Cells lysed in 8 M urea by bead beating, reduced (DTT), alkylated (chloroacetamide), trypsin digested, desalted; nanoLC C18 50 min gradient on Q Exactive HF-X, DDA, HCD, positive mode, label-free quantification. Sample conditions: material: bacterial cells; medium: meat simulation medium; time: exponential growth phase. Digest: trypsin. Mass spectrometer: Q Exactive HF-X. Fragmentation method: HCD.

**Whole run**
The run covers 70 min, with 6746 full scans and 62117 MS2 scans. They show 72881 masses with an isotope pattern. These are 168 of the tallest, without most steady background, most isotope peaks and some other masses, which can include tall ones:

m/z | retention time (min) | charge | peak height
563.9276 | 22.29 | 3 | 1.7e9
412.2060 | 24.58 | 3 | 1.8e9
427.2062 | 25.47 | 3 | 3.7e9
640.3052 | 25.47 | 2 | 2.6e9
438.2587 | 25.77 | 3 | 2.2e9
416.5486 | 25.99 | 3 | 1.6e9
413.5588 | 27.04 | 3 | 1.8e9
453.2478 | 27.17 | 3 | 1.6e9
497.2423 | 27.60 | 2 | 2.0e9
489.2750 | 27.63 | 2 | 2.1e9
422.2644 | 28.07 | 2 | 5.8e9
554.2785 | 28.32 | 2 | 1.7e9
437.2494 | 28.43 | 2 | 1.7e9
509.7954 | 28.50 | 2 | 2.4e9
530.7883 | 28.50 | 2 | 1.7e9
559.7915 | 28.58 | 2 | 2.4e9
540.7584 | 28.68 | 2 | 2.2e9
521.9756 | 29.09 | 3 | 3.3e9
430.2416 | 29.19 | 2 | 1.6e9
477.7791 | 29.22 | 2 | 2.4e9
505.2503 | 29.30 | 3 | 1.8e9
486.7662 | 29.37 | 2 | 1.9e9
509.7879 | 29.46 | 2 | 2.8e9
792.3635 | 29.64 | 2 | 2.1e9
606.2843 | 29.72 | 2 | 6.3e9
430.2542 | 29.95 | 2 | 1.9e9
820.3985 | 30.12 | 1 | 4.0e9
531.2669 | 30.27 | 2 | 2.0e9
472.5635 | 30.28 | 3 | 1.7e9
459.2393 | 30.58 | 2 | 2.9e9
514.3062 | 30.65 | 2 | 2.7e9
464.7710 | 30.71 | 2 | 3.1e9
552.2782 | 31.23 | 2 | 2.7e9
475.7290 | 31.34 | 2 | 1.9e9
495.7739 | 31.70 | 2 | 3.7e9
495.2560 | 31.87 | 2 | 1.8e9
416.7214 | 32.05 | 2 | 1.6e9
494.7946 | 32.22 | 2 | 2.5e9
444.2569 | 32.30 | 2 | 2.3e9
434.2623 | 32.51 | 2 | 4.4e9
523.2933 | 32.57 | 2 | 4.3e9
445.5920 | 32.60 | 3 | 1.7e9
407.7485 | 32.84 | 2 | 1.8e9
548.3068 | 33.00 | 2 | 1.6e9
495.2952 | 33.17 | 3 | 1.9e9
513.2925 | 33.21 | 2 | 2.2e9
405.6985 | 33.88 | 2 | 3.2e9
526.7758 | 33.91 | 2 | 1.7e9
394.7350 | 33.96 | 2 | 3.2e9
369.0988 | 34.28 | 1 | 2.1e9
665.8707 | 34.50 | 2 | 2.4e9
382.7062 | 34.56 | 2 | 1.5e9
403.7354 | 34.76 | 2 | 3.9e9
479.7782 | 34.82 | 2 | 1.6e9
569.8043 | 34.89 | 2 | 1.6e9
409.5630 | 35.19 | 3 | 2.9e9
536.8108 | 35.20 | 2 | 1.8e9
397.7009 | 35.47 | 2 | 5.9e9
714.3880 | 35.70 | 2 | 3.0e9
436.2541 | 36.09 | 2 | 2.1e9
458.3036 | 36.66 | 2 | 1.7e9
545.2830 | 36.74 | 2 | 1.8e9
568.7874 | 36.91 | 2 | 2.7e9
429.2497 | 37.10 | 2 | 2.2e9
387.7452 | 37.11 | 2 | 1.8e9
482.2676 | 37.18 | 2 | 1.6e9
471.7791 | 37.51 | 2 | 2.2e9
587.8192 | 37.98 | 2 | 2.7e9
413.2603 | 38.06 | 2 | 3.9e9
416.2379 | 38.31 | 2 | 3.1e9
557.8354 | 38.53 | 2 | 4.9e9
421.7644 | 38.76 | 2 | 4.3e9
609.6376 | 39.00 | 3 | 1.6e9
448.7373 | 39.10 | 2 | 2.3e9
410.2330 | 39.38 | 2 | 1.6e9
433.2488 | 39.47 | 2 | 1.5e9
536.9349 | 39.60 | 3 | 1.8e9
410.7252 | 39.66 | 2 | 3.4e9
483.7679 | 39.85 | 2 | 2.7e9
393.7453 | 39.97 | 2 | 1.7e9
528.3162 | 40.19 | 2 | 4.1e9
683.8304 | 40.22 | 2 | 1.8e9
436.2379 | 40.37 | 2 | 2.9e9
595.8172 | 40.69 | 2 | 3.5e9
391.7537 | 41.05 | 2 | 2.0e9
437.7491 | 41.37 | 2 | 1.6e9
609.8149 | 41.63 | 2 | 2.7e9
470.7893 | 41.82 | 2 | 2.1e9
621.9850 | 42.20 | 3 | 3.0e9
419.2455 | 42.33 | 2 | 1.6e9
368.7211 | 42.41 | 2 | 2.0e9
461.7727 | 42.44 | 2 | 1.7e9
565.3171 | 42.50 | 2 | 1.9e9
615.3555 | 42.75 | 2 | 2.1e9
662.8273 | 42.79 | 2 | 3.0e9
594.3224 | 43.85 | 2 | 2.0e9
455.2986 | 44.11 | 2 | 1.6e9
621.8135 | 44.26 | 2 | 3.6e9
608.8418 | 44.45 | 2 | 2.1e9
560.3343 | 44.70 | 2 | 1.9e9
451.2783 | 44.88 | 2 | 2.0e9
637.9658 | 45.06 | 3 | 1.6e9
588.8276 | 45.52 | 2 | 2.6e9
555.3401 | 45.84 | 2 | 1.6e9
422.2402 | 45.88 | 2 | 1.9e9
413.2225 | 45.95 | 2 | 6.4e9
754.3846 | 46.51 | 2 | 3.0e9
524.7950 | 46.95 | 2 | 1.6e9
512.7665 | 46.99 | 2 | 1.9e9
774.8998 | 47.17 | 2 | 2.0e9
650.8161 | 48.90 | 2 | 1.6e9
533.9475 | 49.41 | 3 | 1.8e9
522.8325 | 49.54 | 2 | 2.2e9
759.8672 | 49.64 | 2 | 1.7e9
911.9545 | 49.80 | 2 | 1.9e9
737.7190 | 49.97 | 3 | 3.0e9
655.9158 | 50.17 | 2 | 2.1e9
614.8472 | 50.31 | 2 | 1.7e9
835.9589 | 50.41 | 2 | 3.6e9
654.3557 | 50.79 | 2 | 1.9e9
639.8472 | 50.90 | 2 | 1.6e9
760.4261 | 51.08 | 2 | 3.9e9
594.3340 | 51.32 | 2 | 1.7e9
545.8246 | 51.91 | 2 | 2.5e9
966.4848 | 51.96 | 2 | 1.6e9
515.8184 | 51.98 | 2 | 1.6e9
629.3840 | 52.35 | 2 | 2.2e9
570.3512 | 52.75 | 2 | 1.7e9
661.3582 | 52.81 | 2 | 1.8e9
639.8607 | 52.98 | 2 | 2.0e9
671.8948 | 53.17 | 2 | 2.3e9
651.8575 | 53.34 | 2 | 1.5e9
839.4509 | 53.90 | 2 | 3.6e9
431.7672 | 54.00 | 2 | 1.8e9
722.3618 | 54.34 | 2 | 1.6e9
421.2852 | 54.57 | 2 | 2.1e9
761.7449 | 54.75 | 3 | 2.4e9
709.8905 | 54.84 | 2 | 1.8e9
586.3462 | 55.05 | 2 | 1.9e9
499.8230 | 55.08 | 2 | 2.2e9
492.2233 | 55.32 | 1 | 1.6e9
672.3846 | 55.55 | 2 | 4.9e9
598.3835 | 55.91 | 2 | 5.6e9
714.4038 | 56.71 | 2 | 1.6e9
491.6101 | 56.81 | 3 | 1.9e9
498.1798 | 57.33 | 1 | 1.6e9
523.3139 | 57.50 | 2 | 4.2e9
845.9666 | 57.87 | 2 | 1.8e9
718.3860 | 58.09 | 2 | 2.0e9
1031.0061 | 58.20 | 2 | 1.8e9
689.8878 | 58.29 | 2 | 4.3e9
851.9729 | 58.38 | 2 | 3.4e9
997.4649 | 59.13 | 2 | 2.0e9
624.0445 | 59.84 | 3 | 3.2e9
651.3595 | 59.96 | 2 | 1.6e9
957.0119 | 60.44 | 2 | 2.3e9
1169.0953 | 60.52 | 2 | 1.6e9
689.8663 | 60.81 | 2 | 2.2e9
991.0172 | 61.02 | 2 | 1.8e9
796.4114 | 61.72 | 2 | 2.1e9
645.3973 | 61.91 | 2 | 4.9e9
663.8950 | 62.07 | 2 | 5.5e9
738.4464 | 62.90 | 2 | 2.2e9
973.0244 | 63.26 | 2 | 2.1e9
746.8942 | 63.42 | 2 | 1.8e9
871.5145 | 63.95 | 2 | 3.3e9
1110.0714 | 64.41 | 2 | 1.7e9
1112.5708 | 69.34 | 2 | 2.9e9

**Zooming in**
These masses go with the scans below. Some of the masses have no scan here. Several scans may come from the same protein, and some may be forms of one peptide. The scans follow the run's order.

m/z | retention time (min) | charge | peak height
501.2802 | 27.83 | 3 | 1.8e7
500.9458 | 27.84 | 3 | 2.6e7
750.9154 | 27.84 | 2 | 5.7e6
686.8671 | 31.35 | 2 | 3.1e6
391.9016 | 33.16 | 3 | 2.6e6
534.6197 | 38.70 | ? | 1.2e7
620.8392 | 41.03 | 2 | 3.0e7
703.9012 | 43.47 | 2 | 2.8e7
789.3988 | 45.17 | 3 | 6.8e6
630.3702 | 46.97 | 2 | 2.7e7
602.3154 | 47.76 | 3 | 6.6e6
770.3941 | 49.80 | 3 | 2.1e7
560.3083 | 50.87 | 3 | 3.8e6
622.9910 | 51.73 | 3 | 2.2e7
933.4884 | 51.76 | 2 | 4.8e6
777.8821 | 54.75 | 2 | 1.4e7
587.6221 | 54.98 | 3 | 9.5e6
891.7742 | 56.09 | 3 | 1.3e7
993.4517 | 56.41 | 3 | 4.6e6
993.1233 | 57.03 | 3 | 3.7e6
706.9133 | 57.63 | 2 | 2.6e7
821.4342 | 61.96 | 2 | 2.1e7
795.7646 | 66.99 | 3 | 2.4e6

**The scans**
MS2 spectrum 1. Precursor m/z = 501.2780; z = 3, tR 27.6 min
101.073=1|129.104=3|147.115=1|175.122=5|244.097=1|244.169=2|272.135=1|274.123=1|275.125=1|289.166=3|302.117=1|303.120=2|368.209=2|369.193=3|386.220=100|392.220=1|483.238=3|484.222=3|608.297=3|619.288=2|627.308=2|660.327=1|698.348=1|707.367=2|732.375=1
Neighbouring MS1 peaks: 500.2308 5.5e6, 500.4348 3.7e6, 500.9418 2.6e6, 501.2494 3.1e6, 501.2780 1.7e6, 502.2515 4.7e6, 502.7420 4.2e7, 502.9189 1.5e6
Putative IDs:
1. KQPLQAQVTDSGTK as its M+1 isotope, probability 65%
Identified fragments: y1 (147.115) | y4 (392.220) | y6 (608.297) | y7 (707.367)

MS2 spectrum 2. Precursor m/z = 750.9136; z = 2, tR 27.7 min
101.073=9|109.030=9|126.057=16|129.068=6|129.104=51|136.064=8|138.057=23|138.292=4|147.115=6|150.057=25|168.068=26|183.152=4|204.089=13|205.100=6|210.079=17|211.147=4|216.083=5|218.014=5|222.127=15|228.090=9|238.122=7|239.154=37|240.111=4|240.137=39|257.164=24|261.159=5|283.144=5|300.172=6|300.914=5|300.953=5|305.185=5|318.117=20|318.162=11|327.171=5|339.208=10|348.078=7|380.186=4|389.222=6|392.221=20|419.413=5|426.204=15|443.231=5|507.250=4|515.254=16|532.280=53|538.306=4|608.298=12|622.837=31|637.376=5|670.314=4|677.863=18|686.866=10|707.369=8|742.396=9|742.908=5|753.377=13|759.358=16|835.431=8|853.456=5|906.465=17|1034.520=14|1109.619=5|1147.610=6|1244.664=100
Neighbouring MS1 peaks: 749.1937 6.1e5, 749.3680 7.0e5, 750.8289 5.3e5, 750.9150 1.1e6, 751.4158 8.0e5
Putative IDs:
1. KQPLQAQVTDSGTK, probability 99%
Identified fragments: y1 (147.115) | y3 (305.185) | y4 (392.221) | y5 (507.250) | y6 (608.298) | y7 (707.369) | y8 (835.431) | y9 (906.465) | y10 (1034.520) | y11 (1147.610) | y12 (1244.664) | y12 2+ (622.837) | y13 2+ (686.866) | b2 (257.164) | b10 (1109.619) | b13 2+ (677.863) | y1-H2O (129.104) | b2-H2O (239.154) | b2-NH3 (240.137) | b7-NH3 2+ (389.222) | parent-NH3 2+ (742.396) | internal PL-CO (183.152) | internal PL (211.147) | internal QPL (339.208) | internal PLQAQ (538.306) | internal PLQAQV (637.376) | Imm-Q (101.073)

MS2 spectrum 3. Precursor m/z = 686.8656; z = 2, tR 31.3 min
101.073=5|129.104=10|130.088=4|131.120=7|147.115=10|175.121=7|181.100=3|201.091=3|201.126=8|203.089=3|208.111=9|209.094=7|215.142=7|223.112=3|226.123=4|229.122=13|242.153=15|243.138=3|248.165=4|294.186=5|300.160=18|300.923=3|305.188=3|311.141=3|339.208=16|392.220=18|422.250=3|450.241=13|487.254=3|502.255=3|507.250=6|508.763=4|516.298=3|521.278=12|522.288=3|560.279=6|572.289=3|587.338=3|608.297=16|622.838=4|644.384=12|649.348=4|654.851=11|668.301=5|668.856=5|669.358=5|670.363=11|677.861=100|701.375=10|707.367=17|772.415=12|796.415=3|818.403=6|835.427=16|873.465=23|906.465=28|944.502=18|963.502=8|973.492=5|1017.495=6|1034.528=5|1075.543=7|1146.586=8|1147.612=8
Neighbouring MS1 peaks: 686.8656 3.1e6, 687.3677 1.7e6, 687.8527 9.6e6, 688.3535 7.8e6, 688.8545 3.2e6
Relative to scan 2, this peptide measures about 128.10 Da lighter. Recurring here: that scan's y5, y6, y7, y8, y9, y10, y11 and y12 2+.
Putative IDs:
1. QPLQAQVTDSGTK, probability 99%
Identified fragments: y1 (147.115) | y2 (248.165) | y3 (305.188) | y4 (392.220) | y5 (507.250) | y6 (608.297) | y7 (707.367) | y8 (835.427) | y9 (906.465) | y10 (1034.528) | y11 (1147.612) | y12 2+ (622.838) | b2 (226.123) | b3 (339.208) | y1-H2O (129.104) | y1-NH3 (130.088) | y8-NH3 (818.403) | y10-NH3 (1017.495) | y10-H2O 2+ (508.763) | b2-H2O (208.111) | b2-NH3 (209.094) | b4-NH3 (450.241) | b5-NH3 (521.278) | b9-H2O (963.502) | a1 (101.073) | parent-H2O 2+ (677.861) | internal VT (201.126) | internal LQ (242.153)
Likely co-fragmented peptide: VEAMATANANQVR/2 at m/z 687.85, with y1 (175.121) | b2 (229.122) | b3 (300.160) | y4 (516.298) | y5 (587.338) | y6 (701.375) | y7 (772.415) | y8 (873.465) | y9 (944.502) | y10 (1075.543) | y11 (1146.586)

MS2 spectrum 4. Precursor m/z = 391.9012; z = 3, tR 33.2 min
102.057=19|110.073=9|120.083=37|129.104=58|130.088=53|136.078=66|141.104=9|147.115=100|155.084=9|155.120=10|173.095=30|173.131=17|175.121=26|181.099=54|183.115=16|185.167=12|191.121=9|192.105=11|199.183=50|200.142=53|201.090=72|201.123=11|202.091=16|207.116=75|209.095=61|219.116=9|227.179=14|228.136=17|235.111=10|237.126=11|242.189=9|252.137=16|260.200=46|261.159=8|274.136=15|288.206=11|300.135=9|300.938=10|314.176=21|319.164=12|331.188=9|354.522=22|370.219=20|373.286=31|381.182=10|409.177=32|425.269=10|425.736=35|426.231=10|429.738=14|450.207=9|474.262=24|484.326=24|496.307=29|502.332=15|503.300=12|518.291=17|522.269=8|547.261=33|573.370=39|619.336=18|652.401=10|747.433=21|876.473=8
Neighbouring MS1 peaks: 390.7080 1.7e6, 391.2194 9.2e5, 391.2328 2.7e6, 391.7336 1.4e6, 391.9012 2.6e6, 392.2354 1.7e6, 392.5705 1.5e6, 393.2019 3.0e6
Putative IDs:
1. LLAEEETLKK, probability 85%
Identified fragments: y1 (147.115) | y6 (747.433) | y7 (876.473) | y8 2+ (474.262) | b2 (227.179) | y1-H2O (129.104) | y1-NH3 (130.088) | y7-H2O 2+ (429.738) | a2 (199.183) | Imm-E (102.057)

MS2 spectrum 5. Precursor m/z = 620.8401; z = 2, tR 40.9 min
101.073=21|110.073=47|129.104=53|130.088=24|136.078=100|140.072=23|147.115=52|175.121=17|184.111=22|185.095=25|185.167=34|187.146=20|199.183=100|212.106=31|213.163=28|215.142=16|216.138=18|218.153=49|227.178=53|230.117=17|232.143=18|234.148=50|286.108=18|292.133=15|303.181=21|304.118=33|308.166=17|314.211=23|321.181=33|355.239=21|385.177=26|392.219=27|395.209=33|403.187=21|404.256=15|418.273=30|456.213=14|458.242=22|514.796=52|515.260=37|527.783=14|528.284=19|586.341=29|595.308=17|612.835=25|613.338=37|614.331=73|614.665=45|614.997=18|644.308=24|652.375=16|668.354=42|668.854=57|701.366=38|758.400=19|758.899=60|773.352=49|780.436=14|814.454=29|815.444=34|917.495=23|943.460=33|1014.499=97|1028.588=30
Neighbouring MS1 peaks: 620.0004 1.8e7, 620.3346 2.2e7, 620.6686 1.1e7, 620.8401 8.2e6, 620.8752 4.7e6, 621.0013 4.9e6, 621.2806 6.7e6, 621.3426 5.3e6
Putative IDs:
1. IIAGIEEPDAGR, probability 99%
Identified fragments: y1 (175.121) | y2 (232.143) | y3 (303.181) | y5 (515.260) | y6 (644.308) | y7 (773.352) | y9 (943.460) | y10 (1014.499) | b2 (227.178) | b4 (355.239) | a2 (199.183)
Likely co-fragmented peptide: IVTLLDKPEGR/2 at m/z 620.87, with b2 (213.163) | b3 (314.211) | y4 (458.242) | y5 (586.341) | y6 (701.366) | y7 (814.454) | y9 (1028.588)

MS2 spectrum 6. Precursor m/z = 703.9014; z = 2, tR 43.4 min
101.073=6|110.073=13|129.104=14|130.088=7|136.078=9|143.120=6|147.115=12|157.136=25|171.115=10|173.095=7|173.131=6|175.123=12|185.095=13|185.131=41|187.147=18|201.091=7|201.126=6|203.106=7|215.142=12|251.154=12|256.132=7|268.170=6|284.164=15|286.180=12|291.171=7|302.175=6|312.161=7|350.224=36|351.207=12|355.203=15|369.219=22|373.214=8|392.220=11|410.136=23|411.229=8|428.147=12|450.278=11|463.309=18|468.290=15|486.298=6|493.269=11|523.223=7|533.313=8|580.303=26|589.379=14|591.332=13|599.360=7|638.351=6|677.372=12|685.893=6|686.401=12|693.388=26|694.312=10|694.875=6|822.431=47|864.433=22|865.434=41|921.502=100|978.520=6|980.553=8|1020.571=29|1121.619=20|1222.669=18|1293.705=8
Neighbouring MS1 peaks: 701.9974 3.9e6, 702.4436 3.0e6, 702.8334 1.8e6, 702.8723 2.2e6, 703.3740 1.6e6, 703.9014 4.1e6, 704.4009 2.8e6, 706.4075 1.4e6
Putative IDs:
1. IATTVVELSTTGSK, probability 99%
Identified fragments: y1 (147.115) | y3 (291.171) | y4 (392.220) | y5 (493.269) | y6 (580.303) | y7 (693.388) | y8 (822.431) | y9 (921.502) | y10 (1020.571) | y11 (1121.619) | y12 (1222.669) | y13 (1293.705) | b2 (185.131) | b3 (286.180) | b5 (486.298) | y1-H2O (129.104) | y1-NH3 (130.088) | y13-H2O 2+ (638.351) | b3-H2O (268.170) | b4-H2O (369.219) | b5-H2O (468.290) | a2 (157.136) | internal AT (173.095) | internal TV-CO (173.131) | internal TT-H2O (185.095) | internal TV (201.126) | internal TT (203.106) | internal TTV-H2O (284.164) | internal TTV (302.175) | internal ATTV (373.214)

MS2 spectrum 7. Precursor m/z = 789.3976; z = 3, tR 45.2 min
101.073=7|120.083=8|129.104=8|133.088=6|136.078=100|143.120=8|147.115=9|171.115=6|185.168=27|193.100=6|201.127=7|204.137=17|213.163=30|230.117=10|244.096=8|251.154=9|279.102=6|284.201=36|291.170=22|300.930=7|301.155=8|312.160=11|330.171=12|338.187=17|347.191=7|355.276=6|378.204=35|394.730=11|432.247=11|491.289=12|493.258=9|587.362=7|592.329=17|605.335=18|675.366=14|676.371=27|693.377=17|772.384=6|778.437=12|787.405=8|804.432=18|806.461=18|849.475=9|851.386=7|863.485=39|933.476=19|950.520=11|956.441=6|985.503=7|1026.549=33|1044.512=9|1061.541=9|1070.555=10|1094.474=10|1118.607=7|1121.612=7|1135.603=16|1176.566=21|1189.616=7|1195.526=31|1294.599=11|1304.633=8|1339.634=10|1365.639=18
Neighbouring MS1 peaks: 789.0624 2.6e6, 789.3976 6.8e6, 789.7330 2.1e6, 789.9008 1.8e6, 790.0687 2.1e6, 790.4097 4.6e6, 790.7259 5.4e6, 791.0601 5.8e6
Putative IDs:
1. HLGANVTLGYYDQEQANLSSGK as its M+1 isotope, probability 99%
Identified fragments: y1 (147.115) | y2 (204.137) | y3 (291.170) | y4 (378.204) | y5 (491.289) | y6 (605.335) | y7 (676.371) | y8 (804.432) | y9 (933.476) | y10 (1061.541) | y11 (1176.566) | y12 (1339.634) | b2 (251.154) | b5 (493.258) | b6 (592.329) | b7 (693.377) | b7 2+ (347.191) | b8 (806.461) | b9 (863.485) | b9 2+ (432.247) | b10 (1026.549) | b11 (1189.616) | y1-H2O (129.104) | y8-NH3 (787.405) | y10-NH3 (1044.512) | b7-H2O (675.366) | b7-H2O 2+ (338.187) | b8-H2O 2+ (394.730) | internal LG-CO (143.120) | internal LG (171.115) | internal VT (201.127) | internal DQ (244.096) | internal YD (279.102) | Imm-Q (101.073) | Imm-Y (136.078)

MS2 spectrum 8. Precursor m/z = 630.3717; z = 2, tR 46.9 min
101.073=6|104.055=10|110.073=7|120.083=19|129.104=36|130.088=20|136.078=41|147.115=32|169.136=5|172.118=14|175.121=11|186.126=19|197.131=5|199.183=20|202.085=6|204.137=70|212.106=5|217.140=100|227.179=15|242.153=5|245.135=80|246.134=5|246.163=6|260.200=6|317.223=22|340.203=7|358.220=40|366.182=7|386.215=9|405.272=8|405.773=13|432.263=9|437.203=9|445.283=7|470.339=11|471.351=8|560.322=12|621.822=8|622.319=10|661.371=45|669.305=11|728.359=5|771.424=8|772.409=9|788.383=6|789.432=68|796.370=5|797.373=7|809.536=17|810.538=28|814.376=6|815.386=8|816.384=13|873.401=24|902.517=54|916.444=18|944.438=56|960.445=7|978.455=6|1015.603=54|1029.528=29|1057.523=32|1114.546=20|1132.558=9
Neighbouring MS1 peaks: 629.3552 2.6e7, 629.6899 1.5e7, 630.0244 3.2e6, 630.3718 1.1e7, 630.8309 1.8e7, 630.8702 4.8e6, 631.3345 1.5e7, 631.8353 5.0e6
Putative IDs:
1. MILLQTQSVAR, probability 99%
Identified fragments: y1 (175.121) | y4 (432.263) | y5 (560.322) | y6 (661.371) | y7 (789.432) | y8 (902.517) | y9 (1015.603) | b2 (245.135) | b3 (358.220) | y7-H2O (771.424) | y7-NH3 (772.409) | y7-H2O 2+ (386.215) | a2 (217.140) | internal IL-CO (199.183) | internal IL (227.179) | internal LQ (242.153) | Imm-Q (101.073) | Imm-M (104.055)
Likely co-fragmented peptide: RDFSYFGALGK/2 at m/z 630.83, with y1 (147.115) | y2 (204.137) | y3 (317.223) | y5 (445.283) | b5 (669.305) | b6 (816.384) | b7 (873.401) | b8 (944.438) | b9 (1057.523) | b10 (1114.546)

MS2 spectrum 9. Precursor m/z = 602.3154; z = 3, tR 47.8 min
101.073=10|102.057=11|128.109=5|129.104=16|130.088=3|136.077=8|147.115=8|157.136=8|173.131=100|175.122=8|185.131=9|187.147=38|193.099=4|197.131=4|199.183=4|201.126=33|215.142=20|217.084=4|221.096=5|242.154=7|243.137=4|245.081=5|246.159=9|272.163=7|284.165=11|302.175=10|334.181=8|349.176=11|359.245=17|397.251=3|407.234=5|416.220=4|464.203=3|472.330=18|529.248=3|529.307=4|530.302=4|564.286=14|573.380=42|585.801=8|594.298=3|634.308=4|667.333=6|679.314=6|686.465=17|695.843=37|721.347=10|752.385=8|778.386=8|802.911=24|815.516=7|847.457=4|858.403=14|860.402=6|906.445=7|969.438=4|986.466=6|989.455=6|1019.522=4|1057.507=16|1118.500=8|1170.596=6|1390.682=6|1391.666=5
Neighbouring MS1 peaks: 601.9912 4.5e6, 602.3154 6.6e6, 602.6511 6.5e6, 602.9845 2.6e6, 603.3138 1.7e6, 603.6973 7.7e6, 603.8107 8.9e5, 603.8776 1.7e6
Putative IDs:
1. TVTIGYLAQHSGLDSDK, probability 99%
Identified fragments: y1 (147.115) | y3 (349.176) | y4 (464.203) | y6 (634.308) | y7 (721.347) | y8 (858.403) | y9 (986.466) | y10 (1057.507) | y11 (1170.596) | y11 2+ (585.801) | y12 2+ (667.333) | y13 (1390.682) | y13 2+ (695.843) | y14 2+ (752.385) | y15 2+ (802.911) | b2 (201.126) | b3 (302.175) | y1-H2O (129.104) | y1-NH3 (130.088) | y9-NH3 (969.438) | b3-H2O (284.165) | b4-H2O (397.251) | a2 (173.131) | internal LA-CO (157.136) | internal LA (185.131) | internal TI-CO (187.147) | internal GY-CO (193.099) | internal TI-H2O (197.131) | internal TI (215.142) | internal GY (221.096) | internal TIG (272.163) | internal IGY (334.181) | Imm-Q (101.073) | Imm-Y (136.077)
Likely co-fragmented peptide: TGKELSEDEELTILAR/3 at m/z 601.99, with y1 (175.122) | y2 (246.159) | y3 (359.245) | b4 (416.220) | y4 (472.330) | b5 (529.307) | y5 (573.380) | y6 (686.465) | b9 (989.455) | b10 (1118.500)

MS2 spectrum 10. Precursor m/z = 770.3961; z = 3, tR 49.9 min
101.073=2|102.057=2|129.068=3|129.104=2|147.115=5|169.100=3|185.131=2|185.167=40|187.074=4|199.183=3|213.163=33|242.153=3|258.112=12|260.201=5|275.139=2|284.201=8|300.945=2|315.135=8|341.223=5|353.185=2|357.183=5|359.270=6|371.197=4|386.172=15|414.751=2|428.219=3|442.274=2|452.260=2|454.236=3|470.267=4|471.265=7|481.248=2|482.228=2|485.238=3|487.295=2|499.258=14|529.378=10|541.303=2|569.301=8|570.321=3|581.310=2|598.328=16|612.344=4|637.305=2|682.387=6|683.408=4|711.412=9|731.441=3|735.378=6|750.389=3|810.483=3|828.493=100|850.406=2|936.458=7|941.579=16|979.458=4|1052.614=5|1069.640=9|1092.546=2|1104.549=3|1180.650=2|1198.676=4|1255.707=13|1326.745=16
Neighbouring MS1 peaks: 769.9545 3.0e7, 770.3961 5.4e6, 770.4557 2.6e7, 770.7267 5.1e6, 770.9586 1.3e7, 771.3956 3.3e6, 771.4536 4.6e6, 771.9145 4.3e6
Putative IDs:
1. HLEEQLGEPALLEDPEAYQK, probability 90%
Identified fragments: y1 (147.115) | y6 (735.378) | y7 (850.406) | y8 (979.458) | y9 (1092.546) | b5 (637.305) | b6 (750.389) | b8 (936.458) | b10 (1104.549) | y1-H2O (129.104) | Imm-Q (101.073) | Imm-E (102.057)
Likely co-fragmented peptide: VIAGEQIPSDGIVLK/2 at m/z 769.95, with b2 (213.163) | y2 (260.201) | b3 (284.201) | b4 (341.223) | y3 (359.270) | b5 (470.267) | y5 (529.378) | b6 (598.328) | b7 (711.412) | y7 (731.441) | y8 (828.493) | y9 (941.579) | y10 (1069.640) | y12 (1255.707) | y13 (1326.745)

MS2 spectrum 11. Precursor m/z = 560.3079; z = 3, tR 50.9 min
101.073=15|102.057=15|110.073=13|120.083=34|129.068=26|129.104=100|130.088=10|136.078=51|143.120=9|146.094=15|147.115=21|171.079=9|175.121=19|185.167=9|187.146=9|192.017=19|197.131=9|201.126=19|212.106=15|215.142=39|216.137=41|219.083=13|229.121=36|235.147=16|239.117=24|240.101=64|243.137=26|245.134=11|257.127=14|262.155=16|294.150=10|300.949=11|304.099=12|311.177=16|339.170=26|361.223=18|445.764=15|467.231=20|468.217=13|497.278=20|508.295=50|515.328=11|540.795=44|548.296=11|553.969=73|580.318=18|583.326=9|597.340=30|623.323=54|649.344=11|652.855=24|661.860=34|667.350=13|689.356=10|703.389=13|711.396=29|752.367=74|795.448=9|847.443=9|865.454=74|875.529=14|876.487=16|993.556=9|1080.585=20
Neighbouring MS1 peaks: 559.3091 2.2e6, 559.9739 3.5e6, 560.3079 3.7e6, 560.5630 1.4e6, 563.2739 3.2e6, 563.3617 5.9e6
Putative IDs:
1. QQVEISKLEDFVSR as its M+1 isotope, probability 99%
Identified fragments: y1 (175.121) | y2 (262.155) | y3 (361.223) | y4 (508.295) | y5 (623.323) | y6 (752.367) | y7 (865.454) | y8 (993.556) | y8 2+ (497.278) | y9 (1080.585) | y9 2+ (540.795) | y10 2+ (597.340) | y11 2+ (661.860) | y12 2+ (711.396) | b2 (257.127) | y7-H2O (847.443) | y11-H2O 2+ (652.855) | b2-H2O (239.117) | b2-NH3 (240.101) | b3-NH3 (339.170) | b4-H2O (467.231) | b4-NH3 (468.217) | b5-H2O (580.318) | b6-H2O (667.350) | b7-H2O (795.448) | a1 (101.073) | parent-H2O 3+ (553.969) | internal IS (201.126) | internal EI-CO (215.142) | internal SK (216.137) | internal VE (229.121) | internal EI (243.137) | Imm-E (102.057) | Imm-F (120.083)

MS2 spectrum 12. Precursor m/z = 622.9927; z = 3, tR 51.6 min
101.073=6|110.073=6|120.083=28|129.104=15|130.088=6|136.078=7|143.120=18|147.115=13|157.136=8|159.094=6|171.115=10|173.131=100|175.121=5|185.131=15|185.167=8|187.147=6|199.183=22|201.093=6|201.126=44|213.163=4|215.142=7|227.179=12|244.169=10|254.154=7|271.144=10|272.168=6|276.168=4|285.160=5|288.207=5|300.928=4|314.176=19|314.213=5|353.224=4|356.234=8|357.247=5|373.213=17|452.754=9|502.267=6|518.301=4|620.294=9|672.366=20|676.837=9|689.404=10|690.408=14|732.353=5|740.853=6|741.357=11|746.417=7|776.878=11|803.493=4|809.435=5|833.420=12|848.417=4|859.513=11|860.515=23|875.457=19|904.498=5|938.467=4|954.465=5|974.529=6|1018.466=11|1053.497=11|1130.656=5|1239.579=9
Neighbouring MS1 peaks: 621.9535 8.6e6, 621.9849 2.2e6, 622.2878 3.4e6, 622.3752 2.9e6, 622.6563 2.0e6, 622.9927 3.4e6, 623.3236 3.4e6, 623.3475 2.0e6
Putative IDs:
1. TVLAELWDEHPTTPEK as its M+1 isotope, probability 99%
Identified fragments: y1 (147.115) | y3 (373.213) | y6 (672.366) | y8 (938.467) | y9 (1053.497) | y10 (1239.579) | y10 2+ (620.294) | y11 2+ (676.837) | y12 2+ (741.357) | y13 2+ (776.878) | y14 2+ (833.420) | b2 (201.126) | b3 (314.213) | y1-H2O (129.104) | y1-NH3 (130.088) | y12-H2O 2+ (732.353) | a2 (173.131) | internal LA-CO (157.136) | internal LA (185.131) | internal VL-CO (185.167) | internal VL (213.163) | internal LAE (314.176) | Imm-H (110.073) | Imm-W (159.094)

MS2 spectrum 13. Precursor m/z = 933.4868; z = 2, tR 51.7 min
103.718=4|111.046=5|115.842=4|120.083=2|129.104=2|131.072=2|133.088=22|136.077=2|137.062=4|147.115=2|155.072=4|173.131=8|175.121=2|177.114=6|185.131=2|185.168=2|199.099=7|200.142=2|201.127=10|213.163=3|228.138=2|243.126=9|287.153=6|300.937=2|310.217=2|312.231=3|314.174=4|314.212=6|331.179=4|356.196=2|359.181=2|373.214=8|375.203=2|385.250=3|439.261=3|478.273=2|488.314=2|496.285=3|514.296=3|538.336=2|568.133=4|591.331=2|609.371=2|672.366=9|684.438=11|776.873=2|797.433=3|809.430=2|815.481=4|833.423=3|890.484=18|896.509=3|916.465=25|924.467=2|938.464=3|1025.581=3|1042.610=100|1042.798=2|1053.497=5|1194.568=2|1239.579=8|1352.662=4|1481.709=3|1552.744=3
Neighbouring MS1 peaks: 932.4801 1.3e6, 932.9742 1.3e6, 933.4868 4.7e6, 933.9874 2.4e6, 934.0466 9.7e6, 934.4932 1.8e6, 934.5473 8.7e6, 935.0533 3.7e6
Putative IDs:
1. TVLAELWDEHPTTPEK, probability 90%
Identified fragments: y1 (147.115) | y3 (373.214) | y6 (672.366) | y7 (809.430) | y8 (938.464) | y9 (1053.497) | y10 (1239.579) | y11 (1352.662) | y12 (1481.709) | y13 (1552.744) | y13 2+ (776.873) | y14 2+ (833.423) | b2 (201.127) | b3 (314.212) | b4 (385.250) | b5 (514.296) | y1-H2O (129.104) | b5-H2O (496.285) | b6-H2O (609.371) | a2 (173.131) | parent-H2O 2+ (924.467) | internal LAE (314.174)

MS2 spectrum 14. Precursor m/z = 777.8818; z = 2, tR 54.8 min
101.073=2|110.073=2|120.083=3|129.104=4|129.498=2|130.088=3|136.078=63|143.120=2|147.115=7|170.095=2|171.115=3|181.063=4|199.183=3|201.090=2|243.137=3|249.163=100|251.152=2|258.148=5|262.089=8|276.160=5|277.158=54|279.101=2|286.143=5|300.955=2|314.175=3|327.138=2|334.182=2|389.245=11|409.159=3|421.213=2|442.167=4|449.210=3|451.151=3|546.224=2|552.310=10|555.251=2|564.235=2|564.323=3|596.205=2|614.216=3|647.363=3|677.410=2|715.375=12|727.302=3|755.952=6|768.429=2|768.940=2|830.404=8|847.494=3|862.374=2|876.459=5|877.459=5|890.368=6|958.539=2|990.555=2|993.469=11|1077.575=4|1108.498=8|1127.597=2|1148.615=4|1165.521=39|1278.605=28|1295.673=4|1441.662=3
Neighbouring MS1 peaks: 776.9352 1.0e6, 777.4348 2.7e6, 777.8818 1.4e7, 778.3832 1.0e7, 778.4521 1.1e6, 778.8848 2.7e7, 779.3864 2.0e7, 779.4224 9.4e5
Putative IDs:
1. LYLGDYDYYLEK, probability 99%
Identified fragments: y1 (147.115) | y2 (276.160) | y3 (389.245) | y4 (552.310) | y5 (715.375) | y6 (830.404) | y7 (993.469) | y8 (1108.498) | y9 (1165.521) | y10 (1278.605) | y11 (1441.662) | b2 (277.158) | y1-H2O (129.104) | y1-NH3 (130.088) | y2-H2O (258.148) | a2 (249.163) | internal LG-CO (143.120) | internal LG (171.115) | internal LE (243.137) | internal DY (279.101) | internal LGD (286.143) | internal YY (327.138) | internal YLG (334.182) | internal YDY (442.167) | internal YLGD (449.210) | internal GDYD (451.151) | internal DYYL (555.251) | Imm-Y (136.078)

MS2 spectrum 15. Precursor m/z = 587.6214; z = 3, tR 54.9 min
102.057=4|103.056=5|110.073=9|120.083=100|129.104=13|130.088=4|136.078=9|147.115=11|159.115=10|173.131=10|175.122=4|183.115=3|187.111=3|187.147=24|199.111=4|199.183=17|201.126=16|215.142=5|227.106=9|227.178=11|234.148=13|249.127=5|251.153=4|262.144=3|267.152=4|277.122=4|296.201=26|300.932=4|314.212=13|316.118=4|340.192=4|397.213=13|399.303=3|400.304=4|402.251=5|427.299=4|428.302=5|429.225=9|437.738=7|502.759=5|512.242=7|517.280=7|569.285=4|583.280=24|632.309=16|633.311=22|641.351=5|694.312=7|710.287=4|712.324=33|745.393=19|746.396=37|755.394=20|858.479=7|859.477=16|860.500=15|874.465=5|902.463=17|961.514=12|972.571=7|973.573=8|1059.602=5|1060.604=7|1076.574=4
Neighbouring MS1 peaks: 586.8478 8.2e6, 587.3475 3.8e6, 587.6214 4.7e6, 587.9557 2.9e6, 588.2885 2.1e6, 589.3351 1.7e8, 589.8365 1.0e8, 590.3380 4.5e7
Putative IDs:
1. SVLHGFNFFEADYSK, probability 99%
Identified fragments: y1 (147.115) | y2 (234.148) | y3 (397.213) | y3 2+ (199.111) | y4 (512.242) | y5 (583.280) | y6 (712.324) | b2 (187.111) | b6 (641.351) | b7 (755.394) | b8 (902.463) | y1-H2O (129.104) | y1-NH3 (130.088) | y6-H2O (694.312) | a2 (159.115) | a8 (874.465) | internal FE-CO (249.127) | internal LH (251.153) | internal FE (277.122) | internal EAD (316.118) | Imm-E (102.057) | Imm-H (110.073) | Imm-F (120.083) | Imm-Y (136.078)
Likely co-fragmented peptide: LSLLIDDINR/2 at m/z 586.35, with y1 (175.122) | b2 (201.126) | b3 (314.212) | y3 (402.251) | b4 (427.299) | y4 (517.280) | y5 (632.309) | y6 (745.393) | y7 (858.479)

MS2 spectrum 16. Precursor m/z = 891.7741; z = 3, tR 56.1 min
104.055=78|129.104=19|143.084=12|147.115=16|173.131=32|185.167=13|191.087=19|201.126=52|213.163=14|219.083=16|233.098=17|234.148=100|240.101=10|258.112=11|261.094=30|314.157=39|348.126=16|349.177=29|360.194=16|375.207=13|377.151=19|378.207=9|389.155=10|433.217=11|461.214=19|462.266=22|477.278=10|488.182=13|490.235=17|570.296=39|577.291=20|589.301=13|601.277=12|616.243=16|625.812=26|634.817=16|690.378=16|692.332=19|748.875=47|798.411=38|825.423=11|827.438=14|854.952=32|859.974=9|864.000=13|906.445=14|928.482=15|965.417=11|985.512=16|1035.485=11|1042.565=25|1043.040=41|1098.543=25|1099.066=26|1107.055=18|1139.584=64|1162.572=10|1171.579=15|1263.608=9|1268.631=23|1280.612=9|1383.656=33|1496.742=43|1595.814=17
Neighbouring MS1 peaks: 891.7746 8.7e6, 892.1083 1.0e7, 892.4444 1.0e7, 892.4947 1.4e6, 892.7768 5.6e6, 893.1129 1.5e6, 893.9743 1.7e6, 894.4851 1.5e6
Putative IDs:
1. LSMEQDNFLVLDEPTNHLDIDSK, probability 99%
Identified fragments: y1 (147.115) | y2 (234.148) | y3 (349.177) | y4 (462.266) | y5 (577.291) | y6 (690.378) | y7 (827.438) | y10 (1139.584) | y10 2+ (570.296) | y11 (1268.631) | y11 2+ (634.817) | y12 (1383.656) | y12 2+ (692.332) | y13 (1496.742) | y13 2+ (748.875) | y14 (1595.814) | y14 2+ (798.411) | y15 2+ (854.952) | y16 2+ (928.482) | y17 2+ (985.512) | y19 2+ (1107.055) | y20 2+ (1171.579) | y22 2+ (1280.612) | b2 (201.126) | b4 (461.214) | b8 (965.417) | y1-H2O (129.104) | y11-H2O 2+ (625.812) | y19-NH3 2+ (1098.543) | y20-H2O 2+ (1162.572) | b3-H2O (314.157) | a2 (173.131) | a4 (433.217) | internal LV-CO (185.167) | internal SM-CO (191.087) | internal LV (213.163) | internal SM (219.083) | internal ME-CO (233.098) | internal EQ-H2O (240.101) | internal EQ (258.112) | internal ME (261.094) | internal SME (348.126) | internal NFL (375.207) | internal DNF (377.151) | internal MEQ (389.155) | internal DNFL (490.235) | Imm-M (104.055)

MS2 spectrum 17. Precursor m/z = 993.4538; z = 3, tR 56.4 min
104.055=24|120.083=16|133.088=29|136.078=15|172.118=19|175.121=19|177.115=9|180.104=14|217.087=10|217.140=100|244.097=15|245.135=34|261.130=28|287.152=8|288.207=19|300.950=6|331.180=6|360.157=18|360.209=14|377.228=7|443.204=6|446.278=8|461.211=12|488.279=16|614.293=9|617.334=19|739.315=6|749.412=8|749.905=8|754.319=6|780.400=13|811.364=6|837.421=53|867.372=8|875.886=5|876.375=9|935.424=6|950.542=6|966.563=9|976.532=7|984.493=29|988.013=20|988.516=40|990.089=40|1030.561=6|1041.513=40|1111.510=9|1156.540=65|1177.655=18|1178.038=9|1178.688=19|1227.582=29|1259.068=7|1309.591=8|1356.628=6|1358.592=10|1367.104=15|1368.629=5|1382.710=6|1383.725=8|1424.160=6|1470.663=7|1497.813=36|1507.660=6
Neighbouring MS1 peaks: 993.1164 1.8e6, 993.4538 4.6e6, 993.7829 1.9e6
Putative IDs:
1. MLDTYDQLQHDFNEAN(deam)GFGYEAEIR as its M+1 isotope, probability 90%
Identified fragments: y1 (175.121) | y2 (288.207) | y5 (617.334) | y6 (780.400) | y7 (837.421) | y8 (984.493) | y9 (1041.513) | y10 (1156.540) | y11 (1227.582) | y11 2+ (614.293) | y12 (1356.628) | y13 (1470.663) | y16 2+ (935.424) | y21 2+ (1259.068) | y22 2+ (1309.591) | y23 2+ (1367.104) | b2 (245.135) | b4 (461.211) | b6 (739.315) | b7 (867.372) | b12 (1507.660) | b13 2+ (811.364) | b14 2+ (875.886) | y19-NH3 2+ (1111.510) | y23-NH3 2+ (1358.592) | b4-H2O (443.204) | a2 (217.140) | internal DQ (244.097) | Imm-M (104.055) | Imm-F (120.083) | Imm-Y (136.078)

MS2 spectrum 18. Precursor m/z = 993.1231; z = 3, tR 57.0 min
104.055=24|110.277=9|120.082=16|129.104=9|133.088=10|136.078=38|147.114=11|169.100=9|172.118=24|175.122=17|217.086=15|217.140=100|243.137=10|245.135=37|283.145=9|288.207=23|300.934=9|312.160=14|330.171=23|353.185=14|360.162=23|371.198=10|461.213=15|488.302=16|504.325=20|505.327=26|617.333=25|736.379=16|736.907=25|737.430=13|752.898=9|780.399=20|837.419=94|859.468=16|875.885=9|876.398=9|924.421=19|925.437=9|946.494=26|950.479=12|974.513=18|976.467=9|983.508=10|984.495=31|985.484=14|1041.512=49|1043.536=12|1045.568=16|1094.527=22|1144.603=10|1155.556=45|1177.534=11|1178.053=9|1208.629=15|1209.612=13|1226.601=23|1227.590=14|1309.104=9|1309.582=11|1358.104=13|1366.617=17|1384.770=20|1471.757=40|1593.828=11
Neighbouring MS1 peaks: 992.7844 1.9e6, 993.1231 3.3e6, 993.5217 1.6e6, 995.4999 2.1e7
Putative IDs:
1. MLDTYDQLQHDFNEANGFGYEAEIR as its M+1 isotope, probability 98%
Identified fragments: y1 (175.122) | y2 (288.207) | y5 (617.333) | y6 (780.399) | y7 (837.419) | y8 (984.495) | y9 (1041.512) | y10 (1155.556) | y11 (1226.601) | y22 2+ (1309.104) | y23 2+ (1366.617) | b2 (245.135) | b3 (360.162) | b4 (461.213) | b14 2+ (875.885) | y23-NH3 2+ (1358.104) | a2 (217.140) | internal DT (217.086) | internal EI (243.137) | internal LDT-H2O (312.160) | internal LDT (330.171) | Imm-M (104.055) | Imm-F (120.082) | Imm-Y (136.078)

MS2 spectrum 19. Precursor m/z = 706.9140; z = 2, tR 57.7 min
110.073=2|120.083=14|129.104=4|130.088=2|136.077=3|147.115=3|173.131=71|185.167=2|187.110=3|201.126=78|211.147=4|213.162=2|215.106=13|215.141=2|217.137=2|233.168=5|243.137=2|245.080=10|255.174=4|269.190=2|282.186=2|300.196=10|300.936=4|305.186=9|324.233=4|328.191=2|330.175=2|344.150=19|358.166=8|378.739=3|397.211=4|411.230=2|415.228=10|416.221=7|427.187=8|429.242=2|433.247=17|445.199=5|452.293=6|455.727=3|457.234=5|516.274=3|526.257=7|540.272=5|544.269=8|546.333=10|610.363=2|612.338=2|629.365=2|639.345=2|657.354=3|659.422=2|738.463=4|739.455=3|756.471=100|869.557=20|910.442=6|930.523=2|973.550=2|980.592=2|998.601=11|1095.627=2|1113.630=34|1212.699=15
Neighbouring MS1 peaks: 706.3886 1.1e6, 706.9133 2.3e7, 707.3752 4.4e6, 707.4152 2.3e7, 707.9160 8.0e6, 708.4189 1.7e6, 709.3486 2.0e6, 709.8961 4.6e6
Putative IDs:
1. SLVDELPLIQGTK, probability 99%
Identified fragments: y1 (147.115) | y3 (305.186) | y4 (433.247) | y5 (546.333) | y6 (659.422) | y7 (756.471) | y7 2+ (378.739) | y8 (869.557) | y9 (998.601) | y10 (1113.630) | y11 (1212.699) | b2 (201.126) | b3 (300.196) | b4 (415.228) | b5 (544.269) | b6 (657.354) | y1-H2O (129.104) | y1-NH3 (130.088) | y4-NH3 (416.221) | y7-H2O (738.463) | y9-H2O (980.592) | y10-H2O (1095.627) | b3-H2O (282.186) | b4-H2O (397.211) | b5-H2O (526.257) | b6-H2O (639.345) | a2 (173.131) | a5 (516.274) | internal LV-CO (185.167) | internal VD-CO (187.110) | internal LP (211.147) | internal LV (213.162) | internal VD (215.106) | internal EL-CO (215.141) | internal EL (243.137) | internal DE (245.080) | internal LPL (324.233) | internal LVD (328.191) | internal VDE (344.150) | internal DEL (358.166) | internal PLIQ (452.293) | internal LVDE (457.234) | internal PLIQGT (610.363)

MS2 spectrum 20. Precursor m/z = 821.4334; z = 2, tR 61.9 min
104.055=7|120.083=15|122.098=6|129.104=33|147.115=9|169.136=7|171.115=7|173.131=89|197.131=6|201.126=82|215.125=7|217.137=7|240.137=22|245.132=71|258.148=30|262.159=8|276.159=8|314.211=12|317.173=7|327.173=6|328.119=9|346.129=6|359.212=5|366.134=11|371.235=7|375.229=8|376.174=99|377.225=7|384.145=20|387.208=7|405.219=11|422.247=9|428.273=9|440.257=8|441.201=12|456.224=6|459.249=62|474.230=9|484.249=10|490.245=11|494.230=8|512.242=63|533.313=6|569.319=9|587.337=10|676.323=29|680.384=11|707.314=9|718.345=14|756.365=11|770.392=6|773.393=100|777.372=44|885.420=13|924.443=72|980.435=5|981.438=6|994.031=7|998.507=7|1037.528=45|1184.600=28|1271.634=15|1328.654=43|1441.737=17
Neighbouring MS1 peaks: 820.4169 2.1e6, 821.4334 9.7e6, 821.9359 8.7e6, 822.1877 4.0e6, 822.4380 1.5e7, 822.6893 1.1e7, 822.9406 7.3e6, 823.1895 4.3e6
Putative IDs:
1. SILGSFLFTGEDVEK, probability 99%
Identified fragments: y1 (147.115) | y2 (276.159) | y3 (375.229) | y6 (676.323) | y7 (777.372) | y8 (924.443) | y9 (1037.528) | y10 (1184.600) | y11 (1271.634) | y12 (1328.654) | y13 (1441.737) | b2 (201.126) | b3 (314.211) | b4 (371.235) | y1-H2O (129.104) | y2-H2O (258.148) | b5-H2O (440.257) | a2 (173.131) | internal LG (171.115) | internal LGSF (405.219) | Imm-F (120.083)

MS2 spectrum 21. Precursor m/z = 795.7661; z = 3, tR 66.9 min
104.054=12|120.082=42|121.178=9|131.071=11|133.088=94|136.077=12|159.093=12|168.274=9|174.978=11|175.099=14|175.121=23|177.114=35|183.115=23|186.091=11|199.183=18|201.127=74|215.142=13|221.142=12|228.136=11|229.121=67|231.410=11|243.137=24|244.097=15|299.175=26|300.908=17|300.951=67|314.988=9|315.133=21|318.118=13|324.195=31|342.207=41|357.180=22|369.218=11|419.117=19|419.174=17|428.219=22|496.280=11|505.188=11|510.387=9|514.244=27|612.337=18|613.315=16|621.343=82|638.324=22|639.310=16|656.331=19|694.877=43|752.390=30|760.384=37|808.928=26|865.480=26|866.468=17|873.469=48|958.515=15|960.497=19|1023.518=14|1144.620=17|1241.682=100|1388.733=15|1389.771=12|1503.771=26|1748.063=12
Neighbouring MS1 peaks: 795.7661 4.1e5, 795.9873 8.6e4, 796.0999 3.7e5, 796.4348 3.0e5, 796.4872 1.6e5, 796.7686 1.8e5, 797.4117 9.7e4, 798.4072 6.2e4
Putative IDs:
1. EVLENALIDFPGTILFVSHDR, probability 99%
Identified fragments: y1 (175.121) | y4 (514.244) | y5 (613.315) | y6 (760.384) | y7 (873.469) | y10 (1144.620) | y11 (1241.682) | y11 2+ (621.343) | y12 2+ (694.877) | y13 (1503.771) | y13 2+ (752.390) | y14 2+ (808.928) | y15 2+ (865.480) | b2 (229.121) | b3 (342.207) | b6 (656.331) | y11-H2O 2+ (612.337) | b3-H2O (324.195) | b6-H2O (638.324) | b6-NH3 (639.310) | a2 (201.127) | internal NA (186.091) | internal TI (215.142) | internal LE (243.137) | internal EN (244.097) | internal NAL (299.175) | internal ENA (315.133) | internal LEN (357.180) | internal PGTI (369.218) | internal LENA (428.219) | Imm-F (120.082)

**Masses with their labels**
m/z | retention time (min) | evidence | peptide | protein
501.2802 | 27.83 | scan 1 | KQPLQAQVTDSGTK as its M+1 isotope (uncertain) | Multidrug ABC transporter ATP-binding protein (A0A7Z8D0Y3), if the peptide is right
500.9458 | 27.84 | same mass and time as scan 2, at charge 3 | KQPLQAQVTDSGTK | Multidrug ABC transporter ATP-binding protein (A0A7Z8D0Y3)
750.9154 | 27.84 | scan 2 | KQPLQAQVTDSGTK | Multidrug ABC transporter ATP-binding protein (A0A7Z8D0Y3)
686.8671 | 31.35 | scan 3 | QPLQAQVTDSGTK | Multidrug ABC transporter ATP-binding protein (A0A7Z8D0Y3)
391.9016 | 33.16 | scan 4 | LLAEEETLKK | a variant or close relative of Multidrug ABC transporter ATP-binding protein (A0A7Z8D0Y3)
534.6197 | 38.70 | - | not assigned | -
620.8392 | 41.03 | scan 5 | IIAGIEEPDAGR | Multidrug ABC transporter ATP-binding protein (A0A7Z8D0Y3)
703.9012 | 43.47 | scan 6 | IATTVVELSTTGSK | a variant or close relative of Multidrug ABC transporter ATP-binding protein (A0A7Z8D0Y3)
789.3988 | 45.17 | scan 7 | HLGANVTLGYYDQEQANLSSGK as its M+1 isotope | Multidrug ABC transporter ATP-binding protein (A0A7Z8D0Y3)
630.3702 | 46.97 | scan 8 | MILLQTQSVAR | Multidrug ABC transporter ATP-binding protein (A0A7Z8D0Y3)
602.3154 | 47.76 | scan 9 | TVTIGYLAQHSGLDSDK | Multidrug ABC transporter ATP-binding protein (A0A7Z8D0Y3)
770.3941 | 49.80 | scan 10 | HLEEQLGEPALLEDPEAYQK | Multidrug ABC transporter ATP-binding protein (A0A7Z8D0Y3)
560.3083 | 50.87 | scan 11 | QQVEISKLEDFVSR as its M+1 isotope | Multidrug ABC transporter ATP-binding protein (A0A7Z8D0Y3)
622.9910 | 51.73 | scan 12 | TVLAELWDEHPTTPEK as its M+1 isotope | Multidrug ABC transporter ATP-binding protein (A0A7Z8D0Y3)
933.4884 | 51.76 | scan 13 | TVLAELWDEHPTTPEK | Multidrug ABC transporter ATP-binding protein (A0A7Z8D0Y3)
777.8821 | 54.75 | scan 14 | LYLGDYDYYLEK | Multidrug ABC transporter ATP-binding protein (A0A7Z8D0Y3)
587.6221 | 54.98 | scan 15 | SVLHGFNFFEADYSK | Multidrug ABC transporter ATP-binding protein (A0A7Z8D0Y3)
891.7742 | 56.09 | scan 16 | LSMEQDNFLVLDEPTNHLDIDSK | Multidrug ABC transporter ATP-binding protein (A0A7Z8D0Y3)
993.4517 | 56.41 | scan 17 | MLDTYDQLQHDFNEAN(deam)GFGYEAEIR as its M+1 isotope | Multidrug ABC transporter ATP-binding protein (A0A7Z8D0Y3)
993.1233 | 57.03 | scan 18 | MLDTYDQLQHDFNEANGFGYEAEIR as its M+1 isotope | Multidrug ABC transporter ATP-binding protein (A0A7Z8D0Y3)
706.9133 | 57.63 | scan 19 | SLVDELPLIQGTK | Multidrug ABC transporter ATP-binding protein (A0A7Z8D0Y3)
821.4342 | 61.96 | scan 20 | SILGSFLFTGEDVEK | Multidrug ABC transporter ATP-binding protein (A0A7Z8D0Y3)
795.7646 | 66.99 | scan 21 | EVLENALIDFPGTILFVSHDR | Multidrug ABC transporter ATP-binding protein (A0A7Z8D0Y3)

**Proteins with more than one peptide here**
- Scans 2, 3, 4, 5, 6, 7, 8, 9, 10, 11, 12, 13, 14, 15, 16, 17, 18, 19, 20 and 21: 18 peptides of Multidrug ABC transporter ATP-binding protein (CKN69_00135, A0A7Z8D0Y3) or of its close relatives. Scan 1 may belong here too.